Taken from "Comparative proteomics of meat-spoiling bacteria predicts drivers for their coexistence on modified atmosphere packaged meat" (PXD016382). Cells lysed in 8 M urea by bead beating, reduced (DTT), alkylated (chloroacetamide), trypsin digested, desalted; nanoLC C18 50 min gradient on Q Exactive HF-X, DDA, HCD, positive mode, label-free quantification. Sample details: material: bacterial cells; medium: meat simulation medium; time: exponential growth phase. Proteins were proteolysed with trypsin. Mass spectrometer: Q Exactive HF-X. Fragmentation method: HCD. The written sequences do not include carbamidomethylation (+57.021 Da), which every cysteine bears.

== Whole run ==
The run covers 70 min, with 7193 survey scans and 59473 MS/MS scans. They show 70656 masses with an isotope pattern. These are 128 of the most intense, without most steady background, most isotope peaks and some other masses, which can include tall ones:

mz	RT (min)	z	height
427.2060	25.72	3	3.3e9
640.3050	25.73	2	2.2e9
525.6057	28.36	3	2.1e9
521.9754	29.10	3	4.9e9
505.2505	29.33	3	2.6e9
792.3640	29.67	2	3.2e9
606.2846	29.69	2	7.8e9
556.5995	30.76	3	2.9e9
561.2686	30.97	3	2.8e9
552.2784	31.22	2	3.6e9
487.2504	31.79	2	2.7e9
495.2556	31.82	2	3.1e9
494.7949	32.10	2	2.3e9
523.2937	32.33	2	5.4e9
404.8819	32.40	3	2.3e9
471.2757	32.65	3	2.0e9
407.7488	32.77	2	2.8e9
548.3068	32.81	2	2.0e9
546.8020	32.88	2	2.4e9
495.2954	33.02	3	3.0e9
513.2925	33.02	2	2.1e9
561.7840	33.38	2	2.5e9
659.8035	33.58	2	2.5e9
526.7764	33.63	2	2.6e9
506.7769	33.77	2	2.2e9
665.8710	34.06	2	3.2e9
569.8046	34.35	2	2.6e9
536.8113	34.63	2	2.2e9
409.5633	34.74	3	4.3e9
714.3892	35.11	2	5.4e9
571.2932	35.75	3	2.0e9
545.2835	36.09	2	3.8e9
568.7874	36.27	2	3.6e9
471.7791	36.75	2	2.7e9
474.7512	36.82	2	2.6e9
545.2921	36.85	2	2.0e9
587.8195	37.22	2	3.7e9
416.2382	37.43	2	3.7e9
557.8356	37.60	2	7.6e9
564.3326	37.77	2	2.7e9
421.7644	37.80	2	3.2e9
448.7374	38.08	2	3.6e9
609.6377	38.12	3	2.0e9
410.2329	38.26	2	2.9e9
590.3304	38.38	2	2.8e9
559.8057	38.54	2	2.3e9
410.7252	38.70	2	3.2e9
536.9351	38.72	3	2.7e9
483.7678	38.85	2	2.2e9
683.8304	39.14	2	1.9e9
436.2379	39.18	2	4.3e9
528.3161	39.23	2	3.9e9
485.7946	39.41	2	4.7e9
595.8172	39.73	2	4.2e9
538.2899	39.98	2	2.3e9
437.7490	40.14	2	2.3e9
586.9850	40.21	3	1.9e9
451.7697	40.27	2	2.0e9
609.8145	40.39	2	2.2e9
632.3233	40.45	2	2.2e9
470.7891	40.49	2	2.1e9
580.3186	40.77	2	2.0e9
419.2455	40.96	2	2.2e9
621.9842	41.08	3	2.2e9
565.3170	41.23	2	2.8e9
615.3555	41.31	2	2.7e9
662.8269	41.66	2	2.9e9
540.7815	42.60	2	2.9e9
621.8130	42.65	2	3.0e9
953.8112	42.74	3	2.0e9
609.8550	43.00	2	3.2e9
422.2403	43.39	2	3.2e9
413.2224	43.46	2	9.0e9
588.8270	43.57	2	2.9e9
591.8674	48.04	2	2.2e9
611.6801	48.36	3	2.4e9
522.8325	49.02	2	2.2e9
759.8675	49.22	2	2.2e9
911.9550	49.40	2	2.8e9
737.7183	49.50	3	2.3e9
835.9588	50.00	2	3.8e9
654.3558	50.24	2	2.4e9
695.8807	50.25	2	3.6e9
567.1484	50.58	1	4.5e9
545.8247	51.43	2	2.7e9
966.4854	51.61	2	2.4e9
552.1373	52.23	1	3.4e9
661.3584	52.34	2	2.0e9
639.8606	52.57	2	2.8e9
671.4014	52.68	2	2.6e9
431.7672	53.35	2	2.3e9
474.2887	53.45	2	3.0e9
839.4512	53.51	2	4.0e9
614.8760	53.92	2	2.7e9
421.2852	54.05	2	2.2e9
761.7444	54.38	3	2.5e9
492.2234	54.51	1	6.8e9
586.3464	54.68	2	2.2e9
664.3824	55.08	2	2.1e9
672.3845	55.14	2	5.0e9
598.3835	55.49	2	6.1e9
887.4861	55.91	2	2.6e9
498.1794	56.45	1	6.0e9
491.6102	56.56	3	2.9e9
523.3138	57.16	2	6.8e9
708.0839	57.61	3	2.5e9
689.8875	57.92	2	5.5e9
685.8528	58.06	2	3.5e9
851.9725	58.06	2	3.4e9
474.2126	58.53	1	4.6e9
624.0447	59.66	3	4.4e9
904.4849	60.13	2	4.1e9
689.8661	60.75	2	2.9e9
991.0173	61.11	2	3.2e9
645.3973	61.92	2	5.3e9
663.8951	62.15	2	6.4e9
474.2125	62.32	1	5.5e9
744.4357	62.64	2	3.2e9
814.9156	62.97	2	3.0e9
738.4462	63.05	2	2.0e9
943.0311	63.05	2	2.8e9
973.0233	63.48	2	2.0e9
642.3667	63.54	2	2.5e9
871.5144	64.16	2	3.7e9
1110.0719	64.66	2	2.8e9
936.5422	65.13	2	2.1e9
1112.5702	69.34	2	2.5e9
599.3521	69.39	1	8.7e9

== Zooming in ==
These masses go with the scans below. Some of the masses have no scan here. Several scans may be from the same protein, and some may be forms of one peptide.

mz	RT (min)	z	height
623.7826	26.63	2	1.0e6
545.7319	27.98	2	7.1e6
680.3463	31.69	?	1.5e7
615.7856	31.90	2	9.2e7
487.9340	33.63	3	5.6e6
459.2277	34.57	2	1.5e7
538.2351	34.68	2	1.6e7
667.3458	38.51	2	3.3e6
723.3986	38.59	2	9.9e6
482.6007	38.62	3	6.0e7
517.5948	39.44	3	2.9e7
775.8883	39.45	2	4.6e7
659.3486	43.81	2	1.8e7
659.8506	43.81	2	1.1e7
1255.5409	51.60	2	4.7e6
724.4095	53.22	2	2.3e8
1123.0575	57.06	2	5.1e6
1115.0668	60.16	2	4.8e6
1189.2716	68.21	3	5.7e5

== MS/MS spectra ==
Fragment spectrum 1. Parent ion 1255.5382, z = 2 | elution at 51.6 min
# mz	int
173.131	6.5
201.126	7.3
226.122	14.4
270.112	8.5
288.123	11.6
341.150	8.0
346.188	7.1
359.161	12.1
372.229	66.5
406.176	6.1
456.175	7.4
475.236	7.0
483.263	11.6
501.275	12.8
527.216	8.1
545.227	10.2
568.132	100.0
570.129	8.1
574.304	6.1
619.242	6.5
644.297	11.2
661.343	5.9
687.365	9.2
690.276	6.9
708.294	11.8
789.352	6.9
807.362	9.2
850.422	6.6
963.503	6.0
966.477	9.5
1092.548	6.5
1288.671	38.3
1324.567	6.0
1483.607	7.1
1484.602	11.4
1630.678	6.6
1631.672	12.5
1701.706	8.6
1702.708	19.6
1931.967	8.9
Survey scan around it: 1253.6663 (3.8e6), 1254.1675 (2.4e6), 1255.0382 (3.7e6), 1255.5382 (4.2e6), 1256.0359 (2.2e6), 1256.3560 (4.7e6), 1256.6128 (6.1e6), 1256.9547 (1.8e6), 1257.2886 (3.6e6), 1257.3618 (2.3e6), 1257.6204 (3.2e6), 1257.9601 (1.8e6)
Call: ASEAADYVAFCDQDDYWEPQK at M+2
How sure: 95%
From: Glycosyltransferase (CKN69_00195, A0A7Z8G679)
Peaks accounted for: 270.112 b3-H2O; 288.123 b3; 341.150 b4-H2O; 359.161 b4; 372.229 y3; 483.263 y4-H2O; 501.275 y4; 527.216 b6-H2O; 545.227 b6; 690.276 b7-H2O; 708.294 b7; 789.352 b8-H2O; 807.362 b8; 850.422 y6; 1483.607 y11; 1484.602 y11 M+1; 1630.678 y12; 1631.672 y12 M+1; 1701.706 y13; 1702.708 y13 M+1

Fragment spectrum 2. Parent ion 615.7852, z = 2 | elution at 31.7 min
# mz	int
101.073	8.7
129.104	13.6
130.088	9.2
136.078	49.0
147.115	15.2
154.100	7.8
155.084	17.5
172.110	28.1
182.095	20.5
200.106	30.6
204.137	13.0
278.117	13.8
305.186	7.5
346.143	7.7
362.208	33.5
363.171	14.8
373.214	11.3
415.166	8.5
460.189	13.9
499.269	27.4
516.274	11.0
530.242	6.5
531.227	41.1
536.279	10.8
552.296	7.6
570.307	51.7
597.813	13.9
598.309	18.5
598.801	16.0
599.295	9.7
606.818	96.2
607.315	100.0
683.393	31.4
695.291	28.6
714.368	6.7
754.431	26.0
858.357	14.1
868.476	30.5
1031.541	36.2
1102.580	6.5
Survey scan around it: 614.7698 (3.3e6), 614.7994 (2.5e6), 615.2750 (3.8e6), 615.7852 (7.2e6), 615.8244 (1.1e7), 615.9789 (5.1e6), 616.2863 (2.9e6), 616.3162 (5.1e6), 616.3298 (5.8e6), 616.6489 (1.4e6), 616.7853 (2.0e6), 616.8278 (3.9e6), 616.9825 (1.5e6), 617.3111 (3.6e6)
Call: RYEMDYPEK
How sure: 90%
From: Glycosyltransferase (CKN69_00195, A0A7Z8G679)
Peaks accounted for: 129.104 y1-H2O; 130.088 y1-NH3; 136.078 Imm-Y; 147.115 y1; 373.214 y3; 536.279 y4; 695.291 b5; 858.357 b6

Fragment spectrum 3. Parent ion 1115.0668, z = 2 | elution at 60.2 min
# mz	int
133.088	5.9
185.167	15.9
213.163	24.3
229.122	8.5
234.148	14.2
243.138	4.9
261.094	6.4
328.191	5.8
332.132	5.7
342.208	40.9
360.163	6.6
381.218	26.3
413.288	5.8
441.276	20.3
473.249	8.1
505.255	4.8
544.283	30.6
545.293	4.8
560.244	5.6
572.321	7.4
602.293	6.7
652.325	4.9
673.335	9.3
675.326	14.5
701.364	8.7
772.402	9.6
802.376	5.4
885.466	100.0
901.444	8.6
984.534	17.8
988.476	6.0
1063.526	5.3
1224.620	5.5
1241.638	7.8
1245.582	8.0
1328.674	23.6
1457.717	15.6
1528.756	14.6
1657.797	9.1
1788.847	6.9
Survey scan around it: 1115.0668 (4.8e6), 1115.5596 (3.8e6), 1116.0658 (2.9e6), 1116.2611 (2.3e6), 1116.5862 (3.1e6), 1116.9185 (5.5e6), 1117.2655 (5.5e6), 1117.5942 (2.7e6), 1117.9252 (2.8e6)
Call: LVEVMEAESQEVPLMYFSK
How sure: 90%
From: Glycosyltransferase (CKN69_00195, A0A7Z8G679)
Peaks accounted for: 185.167 a2; 213.163 b2; 229.122 int. VE; 234.148 y2; 261.094 int. ME; 328.191 int. VEV; 332.132 int. MEA; 342.208 b3; 360.163 int. EVM; 381.218 y3; 441.276 b4; 505.255 int. PLMY; 544.283 y4; 572.321 b5; 652.325 int. PLMYF; 675.326 y5; 701.364 b6; 772.402 b7; 885.466 y7; 901.444 b8; 984.534 y8; 988.476 b9; 1224.620 y10-NH3; 1241.638 y10; 1245.582 b11; 1328.674 y11; 1457.717 y12; 1528.756 y13; 1657.797 y14; 1788.847 y15

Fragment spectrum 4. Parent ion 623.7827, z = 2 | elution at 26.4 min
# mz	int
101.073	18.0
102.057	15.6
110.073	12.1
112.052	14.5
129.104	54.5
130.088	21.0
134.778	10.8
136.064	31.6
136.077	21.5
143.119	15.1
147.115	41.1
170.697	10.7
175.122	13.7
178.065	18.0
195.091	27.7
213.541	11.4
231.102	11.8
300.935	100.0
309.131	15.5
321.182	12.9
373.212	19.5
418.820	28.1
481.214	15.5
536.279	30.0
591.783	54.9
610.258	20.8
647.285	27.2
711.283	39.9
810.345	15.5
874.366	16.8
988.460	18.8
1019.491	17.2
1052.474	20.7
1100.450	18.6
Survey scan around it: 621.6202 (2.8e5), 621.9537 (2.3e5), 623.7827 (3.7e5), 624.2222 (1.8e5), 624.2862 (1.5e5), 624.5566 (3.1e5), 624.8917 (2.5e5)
Relative to scan 2, the neutral mass is about 15.99 Da heavier. Shared peaks include scan 2's y1, y3 and y4. Shifted by that mass: that scan's b5 to 711.283.
Call: RYEM[Oxidation]DYPEK
How sure: 90%
From: Glycosyltransferase (CKN69_00195, A0A7Z8G679)
Peaks accounted for: 102.057 Imm-E; 129.104 y1-H2O; 130.088 y1-NH3; 136.077 Imm-Y; 147.115 y1; 373.212 y3; 536.279 y4; 591.783 parent-CH4SO++; 647.285 b5-CH4SO; 711.283 b5; 1100.450 b8

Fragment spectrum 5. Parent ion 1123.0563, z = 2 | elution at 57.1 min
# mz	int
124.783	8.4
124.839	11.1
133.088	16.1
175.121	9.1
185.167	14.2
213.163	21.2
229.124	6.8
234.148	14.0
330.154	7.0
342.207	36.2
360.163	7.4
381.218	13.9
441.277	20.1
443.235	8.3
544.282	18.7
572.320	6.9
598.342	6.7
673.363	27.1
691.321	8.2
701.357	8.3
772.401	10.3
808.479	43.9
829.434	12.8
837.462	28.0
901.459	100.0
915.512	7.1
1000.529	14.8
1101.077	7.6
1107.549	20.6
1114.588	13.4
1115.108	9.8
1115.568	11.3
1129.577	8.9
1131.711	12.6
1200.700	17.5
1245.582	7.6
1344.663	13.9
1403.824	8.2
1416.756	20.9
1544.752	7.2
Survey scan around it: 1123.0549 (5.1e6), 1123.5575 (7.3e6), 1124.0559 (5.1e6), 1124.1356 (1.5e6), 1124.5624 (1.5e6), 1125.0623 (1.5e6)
Relative to scan 3, this peptide measures about 15.98 Da heavier. The peaks in common include scan 3's b4, b5, b6, b7, b11, y2, y3 and y4. Moved by the same mass: that scan's y5 to 691.321, y7 to 901.459, y8 to 1000.529, y11 to 1344.663, y13 to 1544.752.
Call: LVEVMEAESQEVPLM[Oxidation]YFSK
How sure: 99%
From: Glycosyltransferase (CKN69_00195, A0A7Z8G679)
Peaks accounted for: 185.167 a2; 213.163 b2; 234.148 y2; 342.207 b3; 360.163 int. EVM; 381.218 y3; 441.277 b4; 544.282 y4; 572.320 b5; 673.363 a6; 691.321 y5; 701.357 b6; 772.401 b7; 837.462 y7-CH4SO; 901.459 y7; 1000.529 y8; 1129.577 y9; 1245.582 b11; 1344.663 y11; 1544.752 y13

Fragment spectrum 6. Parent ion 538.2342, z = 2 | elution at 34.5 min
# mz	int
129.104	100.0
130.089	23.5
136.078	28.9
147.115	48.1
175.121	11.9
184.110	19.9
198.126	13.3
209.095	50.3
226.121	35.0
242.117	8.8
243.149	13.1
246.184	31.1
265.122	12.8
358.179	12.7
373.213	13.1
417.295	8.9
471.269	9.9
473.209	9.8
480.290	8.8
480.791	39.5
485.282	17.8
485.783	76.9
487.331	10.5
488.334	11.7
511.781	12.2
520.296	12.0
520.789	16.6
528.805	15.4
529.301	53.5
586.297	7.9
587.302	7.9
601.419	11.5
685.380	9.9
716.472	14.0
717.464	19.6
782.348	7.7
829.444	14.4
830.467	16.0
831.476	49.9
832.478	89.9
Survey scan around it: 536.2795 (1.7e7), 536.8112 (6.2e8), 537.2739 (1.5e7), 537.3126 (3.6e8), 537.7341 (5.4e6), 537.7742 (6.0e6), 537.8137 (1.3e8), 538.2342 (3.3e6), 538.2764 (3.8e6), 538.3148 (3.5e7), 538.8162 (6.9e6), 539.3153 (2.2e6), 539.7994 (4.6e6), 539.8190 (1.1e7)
Call: YEMDYPEK at M+1
How sure: 40%
From: Glycosyltransferase (CKN69_00195, A0A7Z8G679), if the peptide is right
Peaks accounted for: 130.089 y1-NH3; 136.078 Imm-Y; 147.115 y1; 265.122 a2; 373.213 y3; 782.348 y6

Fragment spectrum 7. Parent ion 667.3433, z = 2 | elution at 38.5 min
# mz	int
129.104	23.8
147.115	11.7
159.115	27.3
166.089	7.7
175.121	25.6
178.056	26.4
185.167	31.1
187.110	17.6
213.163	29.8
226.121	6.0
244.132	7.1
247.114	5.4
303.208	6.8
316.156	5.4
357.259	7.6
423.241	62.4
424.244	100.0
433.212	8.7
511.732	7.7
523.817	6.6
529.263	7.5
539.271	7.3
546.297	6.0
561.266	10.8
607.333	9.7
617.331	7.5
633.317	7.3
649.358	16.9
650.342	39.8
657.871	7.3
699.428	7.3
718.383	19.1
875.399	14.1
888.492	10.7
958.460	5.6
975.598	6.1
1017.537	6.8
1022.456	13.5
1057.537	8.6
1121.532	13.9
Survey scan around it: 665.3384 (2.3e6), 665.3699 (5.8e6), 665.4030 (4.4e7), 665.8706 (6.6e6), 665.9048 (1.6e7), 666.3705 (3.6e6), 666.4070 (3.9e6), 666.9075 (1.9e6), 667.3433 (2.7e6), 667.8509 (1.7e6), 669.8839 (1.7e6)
Call: IVVM[Oxidation]DDDNIGVK
How sure: 90%
From: Glycosyltransferase (CKN69_00195, A0A7Z8G679)
Peaks accounted for: 129.104 y1-H2O; 147.115 y1; 185.167 a2; 213.163 b2; 303.208 y3; 511.732 y9++; 561.266 y10++; 958.460 y9-CH4SO; 1022.456 y9; 1121.532 y10

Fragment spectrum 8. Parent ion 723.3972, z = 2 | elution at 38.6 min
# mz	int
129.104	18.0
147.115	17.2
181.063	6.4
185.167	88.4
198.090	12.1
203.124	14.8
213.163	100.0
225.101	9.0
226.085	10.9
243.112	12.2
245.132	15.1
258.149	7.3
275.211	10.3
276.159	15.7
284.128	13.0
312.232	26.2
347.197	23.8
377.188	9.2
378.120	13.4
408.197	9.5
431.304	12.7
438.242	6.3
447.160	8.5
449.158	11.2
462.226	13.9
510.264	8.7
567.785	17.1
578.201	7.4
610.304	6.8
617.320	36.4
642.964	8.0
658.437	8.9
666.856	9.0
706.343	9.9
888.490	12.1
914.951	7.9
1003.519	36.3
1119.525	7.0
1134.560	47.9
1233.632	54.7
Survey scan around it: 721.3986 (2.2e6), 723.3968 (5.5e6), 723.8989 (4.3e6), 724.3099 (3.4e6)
Compared with scan 7, the neutral mass is about 112.11 Da heavier. Recurring here: that scan's b2 and y1. Moved by the same mass, divided by the ion's charge: that scan's y9 to 1134.560 (y10 here), y9++ to 567.785 (y10++ here), y10 to 1233.632 (y11 here), y10++ to 617.320 (y11++ here).
Call: IVVMDDDNIGVKK
How sure: 99%
From: Glycosyltransferase (CKN69_00195, A0A7Z8G679)
Peaks accounted for: 129.104 y1-H2O; 147.115 y1; 185.167 a2; 213.163 b2; 275.211 y2; 312.232 b3; 431.304 y4; 567.785 y10++; 617.320 y11++; 658.437 y6; 666.856 y12++; 888.490 y8; 1003.519 y9; 1134.560 y10; 1233.632 y11

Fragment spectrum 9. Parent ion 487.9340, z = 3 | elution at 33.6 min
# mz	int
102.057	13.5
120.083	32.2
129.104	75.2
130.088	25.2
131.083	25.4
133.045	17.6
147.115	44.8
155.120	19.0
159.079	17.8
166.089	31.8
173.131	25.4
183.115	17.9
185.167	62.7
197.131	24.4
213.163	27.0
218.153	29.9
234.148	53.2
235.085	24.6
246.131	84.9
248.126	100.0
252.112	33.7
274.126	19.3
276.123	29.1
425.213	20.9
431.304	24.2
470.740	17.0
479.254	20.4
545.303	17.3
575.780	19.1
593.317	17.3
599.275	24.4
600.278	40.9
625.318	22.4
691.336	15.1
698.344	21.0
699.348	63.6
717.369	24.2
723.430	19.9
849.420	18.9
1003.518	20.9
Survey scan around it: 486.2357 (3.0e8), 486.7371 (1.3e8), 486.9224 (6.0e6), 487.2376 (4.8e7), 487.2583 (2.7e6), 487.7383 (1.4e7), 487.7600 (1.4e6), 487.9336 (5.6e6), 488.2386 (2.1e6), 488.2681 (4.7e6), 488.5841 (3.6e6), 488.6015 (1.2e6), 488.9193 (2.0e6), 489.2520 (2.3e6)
Relative to scan 8, this peptide measures about 16.00 Da heavier. The peaks in common include scan 8's b2, y1, y4 and y9. Moved by the same mass, divided by the ion's charge: scan 8's y10++ to 575.780, y11++ to 625.318.
Call: IVVM[Oxidation]DDDNIGVKK
How sure: 90%
From: Glycosyltransferase (CKN69_00195, A0A7Z8G679)
Peaks accounted for: 129.104 y1-H2O; 130.088 y1-NH3; 147.115 y1; 185.167 a2; 213.163 b2; 431.304 y4; 575.780 y10++; 593.317 y11-CH4SO++; 625.318 y11++; 1003.518 y9

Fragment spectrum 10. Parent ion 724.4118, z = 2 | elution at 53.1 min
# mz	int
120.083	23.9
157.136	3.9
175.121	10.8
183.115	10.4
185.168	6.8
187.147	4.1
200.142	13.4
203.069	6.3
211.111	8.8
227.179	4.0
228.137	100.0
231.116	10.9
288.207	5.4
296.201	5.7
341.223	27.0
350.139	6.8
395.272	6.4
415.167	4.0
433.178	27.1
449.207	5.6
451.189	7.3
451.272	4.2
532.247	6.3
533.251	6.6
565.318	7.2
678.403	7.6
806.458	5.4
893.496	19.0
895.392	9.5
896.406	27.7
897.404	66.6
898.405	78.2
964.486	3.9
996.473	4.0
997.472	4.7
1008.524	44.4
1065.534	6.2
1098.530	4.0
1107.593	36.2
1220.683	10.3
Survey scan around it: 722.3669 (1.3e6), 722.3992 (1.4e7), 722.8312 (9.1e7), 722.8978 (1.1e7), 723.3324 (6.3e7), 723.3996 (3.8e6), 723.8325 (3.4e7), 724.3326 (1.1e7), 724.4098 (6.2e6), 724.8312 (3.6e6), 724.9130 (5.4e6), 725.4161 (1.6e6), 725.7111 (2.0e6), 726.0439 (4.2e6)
Call: LNIVDSQLNYLR
How sure: 99%
From: Glycosyltransferase (CKN69_00195, A0A7Z8G679)
Peaks accounted for: 175.121 y1; 200.142 a2; 203.069 int. DS; 211.111 b2-NH3; 228.137 b2; 288.207 y2; 341.223 b3; 451.272 y3; 565.318 y4; 678.403 y5; 806.458 y6; 893.496 y7; 1008.524 y8; 1107.593 y9; 1220.683 y10

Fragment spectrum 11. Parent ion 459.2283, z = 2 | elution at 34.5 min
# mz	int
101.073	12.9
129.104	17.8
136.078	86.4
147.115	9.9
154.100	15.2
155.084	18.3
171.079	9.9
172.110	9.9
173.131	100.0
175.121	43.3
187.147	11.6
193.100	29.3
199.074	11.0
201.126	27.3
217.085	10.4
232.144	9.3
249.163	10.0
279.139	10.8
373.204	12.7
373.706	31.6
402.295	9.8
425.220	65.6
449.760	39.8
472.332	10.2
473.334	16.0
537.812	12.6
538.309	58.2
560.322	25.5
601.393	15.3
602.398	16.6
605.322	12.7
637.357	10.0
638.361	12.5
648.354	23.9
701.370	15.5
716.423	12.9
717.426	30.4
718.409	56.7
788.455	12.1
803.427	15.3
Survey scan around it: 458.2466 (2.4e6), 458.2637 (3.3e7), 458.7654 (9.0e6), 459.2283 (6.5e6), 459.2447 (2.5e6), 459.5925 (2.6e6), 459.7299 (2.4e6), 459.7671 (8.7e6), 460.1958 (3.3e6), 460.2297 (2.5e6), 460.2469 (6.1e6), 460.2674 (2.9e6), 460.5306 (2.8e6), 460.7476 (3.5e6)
Call: ESYISYR
How sure: 95%
From: Glycosyltransferase (CKN69_00195, A0A7Z8G679)
Peaks accounted for: 136.078 Imm-Y; 175.121 y1; 199.074 b2-H2O; 217.085 b2; 425.220 y3; 538.309 y4; 701.370 y5

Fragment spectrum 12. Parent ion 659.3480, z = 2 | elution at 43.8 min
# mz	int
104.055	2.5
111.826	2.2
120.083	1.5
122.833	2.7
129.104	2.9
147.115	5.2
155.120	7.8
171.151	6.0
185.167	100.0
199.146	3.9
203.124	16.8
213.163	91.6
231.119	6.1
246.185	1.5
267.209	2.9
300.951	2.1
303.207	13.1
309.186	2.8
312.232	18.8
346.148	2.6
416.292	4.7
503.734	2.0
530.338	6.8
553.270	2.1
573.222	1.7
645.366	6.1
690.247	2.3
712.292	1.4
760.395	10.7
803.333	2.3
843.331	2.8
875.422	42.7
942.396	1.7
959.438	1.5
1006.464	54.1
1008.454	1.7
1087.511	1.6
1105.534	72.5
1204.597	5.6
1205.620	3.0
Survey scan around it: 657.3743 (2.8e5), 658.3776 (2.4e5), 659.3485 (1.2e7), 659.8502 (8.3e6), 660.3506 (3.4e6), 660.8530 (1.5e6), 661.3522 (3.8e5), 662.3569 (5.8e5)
Compared with scan 7, the neutral mass is about 15.99 Da lighter. Recurring here: scan 7's b2, y1 and y3. Shifted by that mass, divided by the ion's charge: that scan's y9 to 1006.464, y9++ to 503.734, y10 to 1105.534, y10++ to 553.270.
Call: IVVMDDDNIGVK
How sure: 99%
From: Glycosyltransferase (CKN69_00195, A0A7Z8G679)
Peaks accounted for: 104.055 Imm-M; 129.104 y1-H2O; 147.115 y1; 171.151 int. VV-CO; 185.167 a2; 199.146 int. VV; 203.124 int. VM-CO; 213.163 b2; 231.119 int. VM; 246.185 y2; 303.207 y3; 312.232 b3; 346.148 int. VMD; 416.292 y4; 503.734 y9++; 530.338 y5; 553.270 y10++; 645.366 y6; 760.395 y7; 875.422 y8; 1006.464 y9; 1105.534 y10; 1204.597 y11

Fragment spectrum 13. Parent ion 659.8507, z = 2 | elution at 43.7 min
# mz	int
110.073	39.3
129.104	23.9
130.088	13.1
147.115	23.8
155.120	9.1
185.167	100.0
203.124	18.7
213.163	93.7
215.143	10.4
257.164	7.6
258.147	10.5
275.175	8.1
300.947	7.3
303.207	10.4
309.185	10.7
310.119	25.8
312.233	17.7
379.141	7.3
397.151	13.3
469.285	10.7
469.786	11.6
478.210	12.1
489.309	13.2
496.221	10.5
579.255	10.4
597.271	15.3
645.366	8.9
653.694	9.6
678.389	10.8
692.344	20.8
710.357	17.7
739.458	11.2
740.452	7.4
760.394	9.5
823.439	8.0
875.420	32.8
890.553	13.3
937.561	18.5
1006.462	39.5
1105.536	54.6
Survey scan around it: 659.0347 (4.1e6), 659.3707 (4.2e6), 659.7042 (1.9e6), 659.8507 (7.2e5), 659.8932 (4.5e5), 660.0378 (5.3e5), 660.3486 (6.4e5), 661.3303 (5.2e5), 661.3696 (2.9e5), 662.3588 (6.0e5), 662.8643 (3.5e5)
Call: IVVMDDDNIGVK at M+1
How sure: 99%
From: Glycosyltransferase (CKN69_00195, A0A7Z8G679)
Peaks accounted for: 129.104 y1-H2O; 130.088 y1-NH3; 147.115 y1; 185.167 a2; 213.163 b2; 303.207 y3; 312.233 b3; 645.366 y6; 760.394 y7; 875.420 y8; 1006.462 y9; 1105.536 y10

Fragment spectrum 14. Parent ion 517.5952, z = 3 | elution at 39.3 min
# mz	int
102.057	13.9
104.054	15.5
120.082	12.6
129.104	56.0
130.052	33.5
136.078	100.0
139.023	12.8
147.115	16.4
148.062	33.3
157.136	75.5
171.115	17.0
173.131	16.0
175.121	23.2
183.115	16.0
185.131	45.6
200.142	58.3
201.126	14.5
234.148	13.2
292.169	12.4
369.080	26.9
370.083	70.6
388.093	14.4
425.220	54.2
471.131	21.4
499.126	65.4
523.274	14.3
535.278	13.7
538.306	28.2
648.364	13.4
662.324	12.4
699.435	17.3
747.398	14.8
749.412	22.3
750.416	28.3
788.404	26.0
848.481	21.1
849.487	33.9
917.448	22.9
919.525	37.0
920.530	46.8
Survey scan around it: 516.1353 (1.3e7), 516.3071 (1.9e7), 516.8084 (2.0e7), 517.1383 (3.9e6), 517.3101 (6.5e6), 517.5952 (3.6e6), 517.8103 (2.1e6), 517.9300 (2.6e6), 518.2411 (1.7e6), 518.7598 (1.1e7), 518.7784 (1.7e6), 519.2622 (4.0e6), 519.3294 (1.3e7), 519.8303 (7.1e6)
Relative to scan 11, the neutral mass is about 633.32 Da heavier. The peaks in common include scan 11's y1, y3 and y4.
Call: NLYDKESYISYR
How sure: 99%
From: Glycosyltransferase (CKN69_00195, A0A7Z8G679)
Peaks accounted for: 102.057 Imm-E; 136.078 Imm-Y; 175.121 y1; 200.142 a2; 425.220 y3; 523.274 y8++; 538.306 y4; 662.324 y10++; 788.404 y6; 917.448 y7
Further peaks fit a co-eluting peptide: AIVTLTAESK (2+), giving 147.115 y1; 185.131 b2; 234.148 y2; 535.278 y5; 648.364 y6; 749.412 y7; 848.481 y8

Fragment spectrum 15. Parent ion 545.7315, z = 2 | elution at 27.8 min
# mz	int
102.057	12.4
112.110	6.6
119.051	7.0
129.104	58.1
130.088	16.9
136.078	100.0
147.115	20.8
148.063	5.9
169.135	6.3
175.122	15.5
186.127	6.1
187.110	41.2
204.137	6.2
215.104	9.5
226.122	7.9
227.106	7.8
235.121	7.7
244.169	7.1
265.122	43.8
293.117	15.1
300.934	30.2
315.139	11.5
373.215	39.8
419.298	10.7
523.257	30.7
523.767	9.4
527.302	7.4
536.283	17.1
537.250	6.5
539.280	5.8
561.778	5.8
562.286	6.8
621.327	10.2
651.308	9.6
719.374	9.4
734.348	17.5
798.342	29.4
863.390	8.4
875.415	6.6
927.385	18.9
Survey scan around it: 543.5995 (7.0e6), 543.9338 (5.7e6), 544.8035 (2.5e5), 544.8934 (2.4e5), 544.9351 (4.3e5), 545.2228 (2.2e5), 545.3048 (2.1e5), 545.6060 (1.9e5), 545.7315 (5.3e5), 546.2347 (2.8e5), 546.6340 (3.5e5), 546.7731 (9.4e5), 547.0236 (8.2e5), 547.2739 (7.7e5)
Relative to scan 4, this peptide measures about 156.10 Da lighter. The peaks in common include scan 4's y1, y3 and y4.
Call: YEM[Oxidation]DYPEK
How sure: 99%
From: Glycosyltransferase (CKN69_00195, A0A7Z8G679)
Peaks accounted for: 102.057 Imm-E; 129.104 y1-H2O; 130.088 y1-NH3; 136.078 Imm-Y; 147.115 y1; 227.106 int. PE; 265.122 a2; 293.117 b2; 373.215 y3; 536.283 y4; 651.308 y5; 734.348 y6-CH4SO; 798.342 y6; 863.390 y7-CH4SO; 927.385 y7

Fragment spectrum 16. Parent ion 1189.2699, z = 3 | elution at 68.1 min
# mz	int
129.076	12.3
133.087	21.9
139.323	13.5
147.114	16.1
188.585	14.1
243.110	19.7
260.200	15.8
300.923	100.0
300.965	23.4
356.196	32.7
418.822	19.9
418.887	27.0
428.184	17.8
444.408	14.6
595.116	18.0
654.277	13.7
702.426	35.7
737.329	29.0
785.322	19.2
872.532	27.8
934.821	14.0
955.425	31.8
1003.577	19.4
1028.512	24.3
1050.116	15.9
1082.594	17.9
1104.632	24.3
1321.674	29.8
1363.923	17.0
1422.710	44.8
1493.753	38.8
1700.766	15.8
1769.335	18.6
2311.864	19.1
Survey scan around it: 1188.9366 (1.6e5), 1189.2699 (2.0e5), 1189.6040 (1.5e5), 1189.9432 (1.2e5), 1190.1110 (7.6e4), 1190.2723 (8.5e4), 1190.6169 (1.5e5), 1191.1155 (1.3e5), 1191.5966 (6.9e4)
Call: QSPDPEM[Oxidation]GIGFENALIQNIATGCTMGINQSLLK at M+2
How sure: 80%
From: Glycosyltransferase (CKN69_00195, A0A7Z8G679), if the peptide is right
Peaks accounted for: 147.114 y1; 260.200 y2; 356.196 int. IQN; 428.184 b4; 654.277 b6; 702.426 y6; 872.532 y8; 1003.577 y9; 1104.632 y10; 1321.674 y12; 1422.710 y13; 1493.753 y14

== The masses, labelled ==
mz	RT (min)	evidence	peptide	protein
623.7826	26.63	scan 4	RYEM[Oxidation]DYPEK	Glycosyltransferase (A0A7Z8G679)
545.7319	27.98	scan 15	YEM[Oxidation]DYPEK	Glycosyltransferase (A0A7Z8G679)
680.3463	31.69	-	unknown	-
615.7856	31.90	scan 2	RYEMDYPEK	Glycosyltransferase (A0A7Z8G679)
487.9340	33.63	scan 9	IVVM[Oxidation]DDDNIGVKK	Glycosyltransferase (A0A7Z8G679)
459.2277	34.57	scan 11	ESYISYR	Glycosyltransferase (A0A7Z8G679)
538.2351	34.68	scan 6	YEMDYPEK at M+1 (only a guess)	Glycosyltransferase (A0A7Z8G679), if the peptide is right
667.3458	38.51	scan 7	IVVM[Oxidation]DDDNIGVK	Glycosyltransferase (A0A7Z8G679)
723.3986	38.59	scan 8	IVVMDDDNIGVKK	Glycosyltransferase (A0A7Z8G679)
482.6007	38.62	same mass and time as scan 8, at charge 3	IVVMDDDNIGVKK	Glycosyltransferase (A0A7Z8G679)
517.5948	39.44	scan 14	NLYDKESYISYR	Glycosyltransferase (A0A7Z8G679)
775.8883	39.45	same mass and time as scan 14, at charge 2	NLYDKESYISYR	Glycosyltransferase (A0A7Z8G679)
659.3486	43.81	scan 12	IVVMDDDNIGVK	Glycosyltransferase (A0A7Z8G679)
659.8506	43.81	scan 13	IVVMDDDNIGVK at M+1	Glycosyltransferase (A0A7Z8G679)
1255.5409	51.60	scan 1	ASEAADYVAFCDQDDYWEPQK at M+2	Glycosyltransferase (A0A7Z8G679)
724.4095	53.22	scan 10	LNIVDSQLNYLR	Glycosyltransferase (A0A7Z8G679)
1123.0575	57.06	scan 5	LVEVMEAESQEVPLM[Oxidation]YFSK	Glycosyltransferase (A0A7Z8G679)
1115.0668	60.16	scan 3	LVEVMEAESQEVPLMYFSK	Glycosyltransferase (A0A7Z8G679)
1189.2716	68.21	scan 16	QSPDPEM[Oxidation]GIGFENALIQNIATGCTMGINQSLLK at M+2 (uncertain)	Glycosyltransferase (A0A7Z8G679), if the peptide is right

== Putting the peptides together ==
- Scans 1, 2, 3, 4, 5, 7, 8, 9, 10, 11, 12, 13, 14 and 15: 9 peptides of Glycosyltransferase (CKN69_00195, A0A7Z8G679). These scans cover residues 51-72, 81-101, 105-135 and 197-208 of its 306 residues. Scans 6 and 16 may belong here too.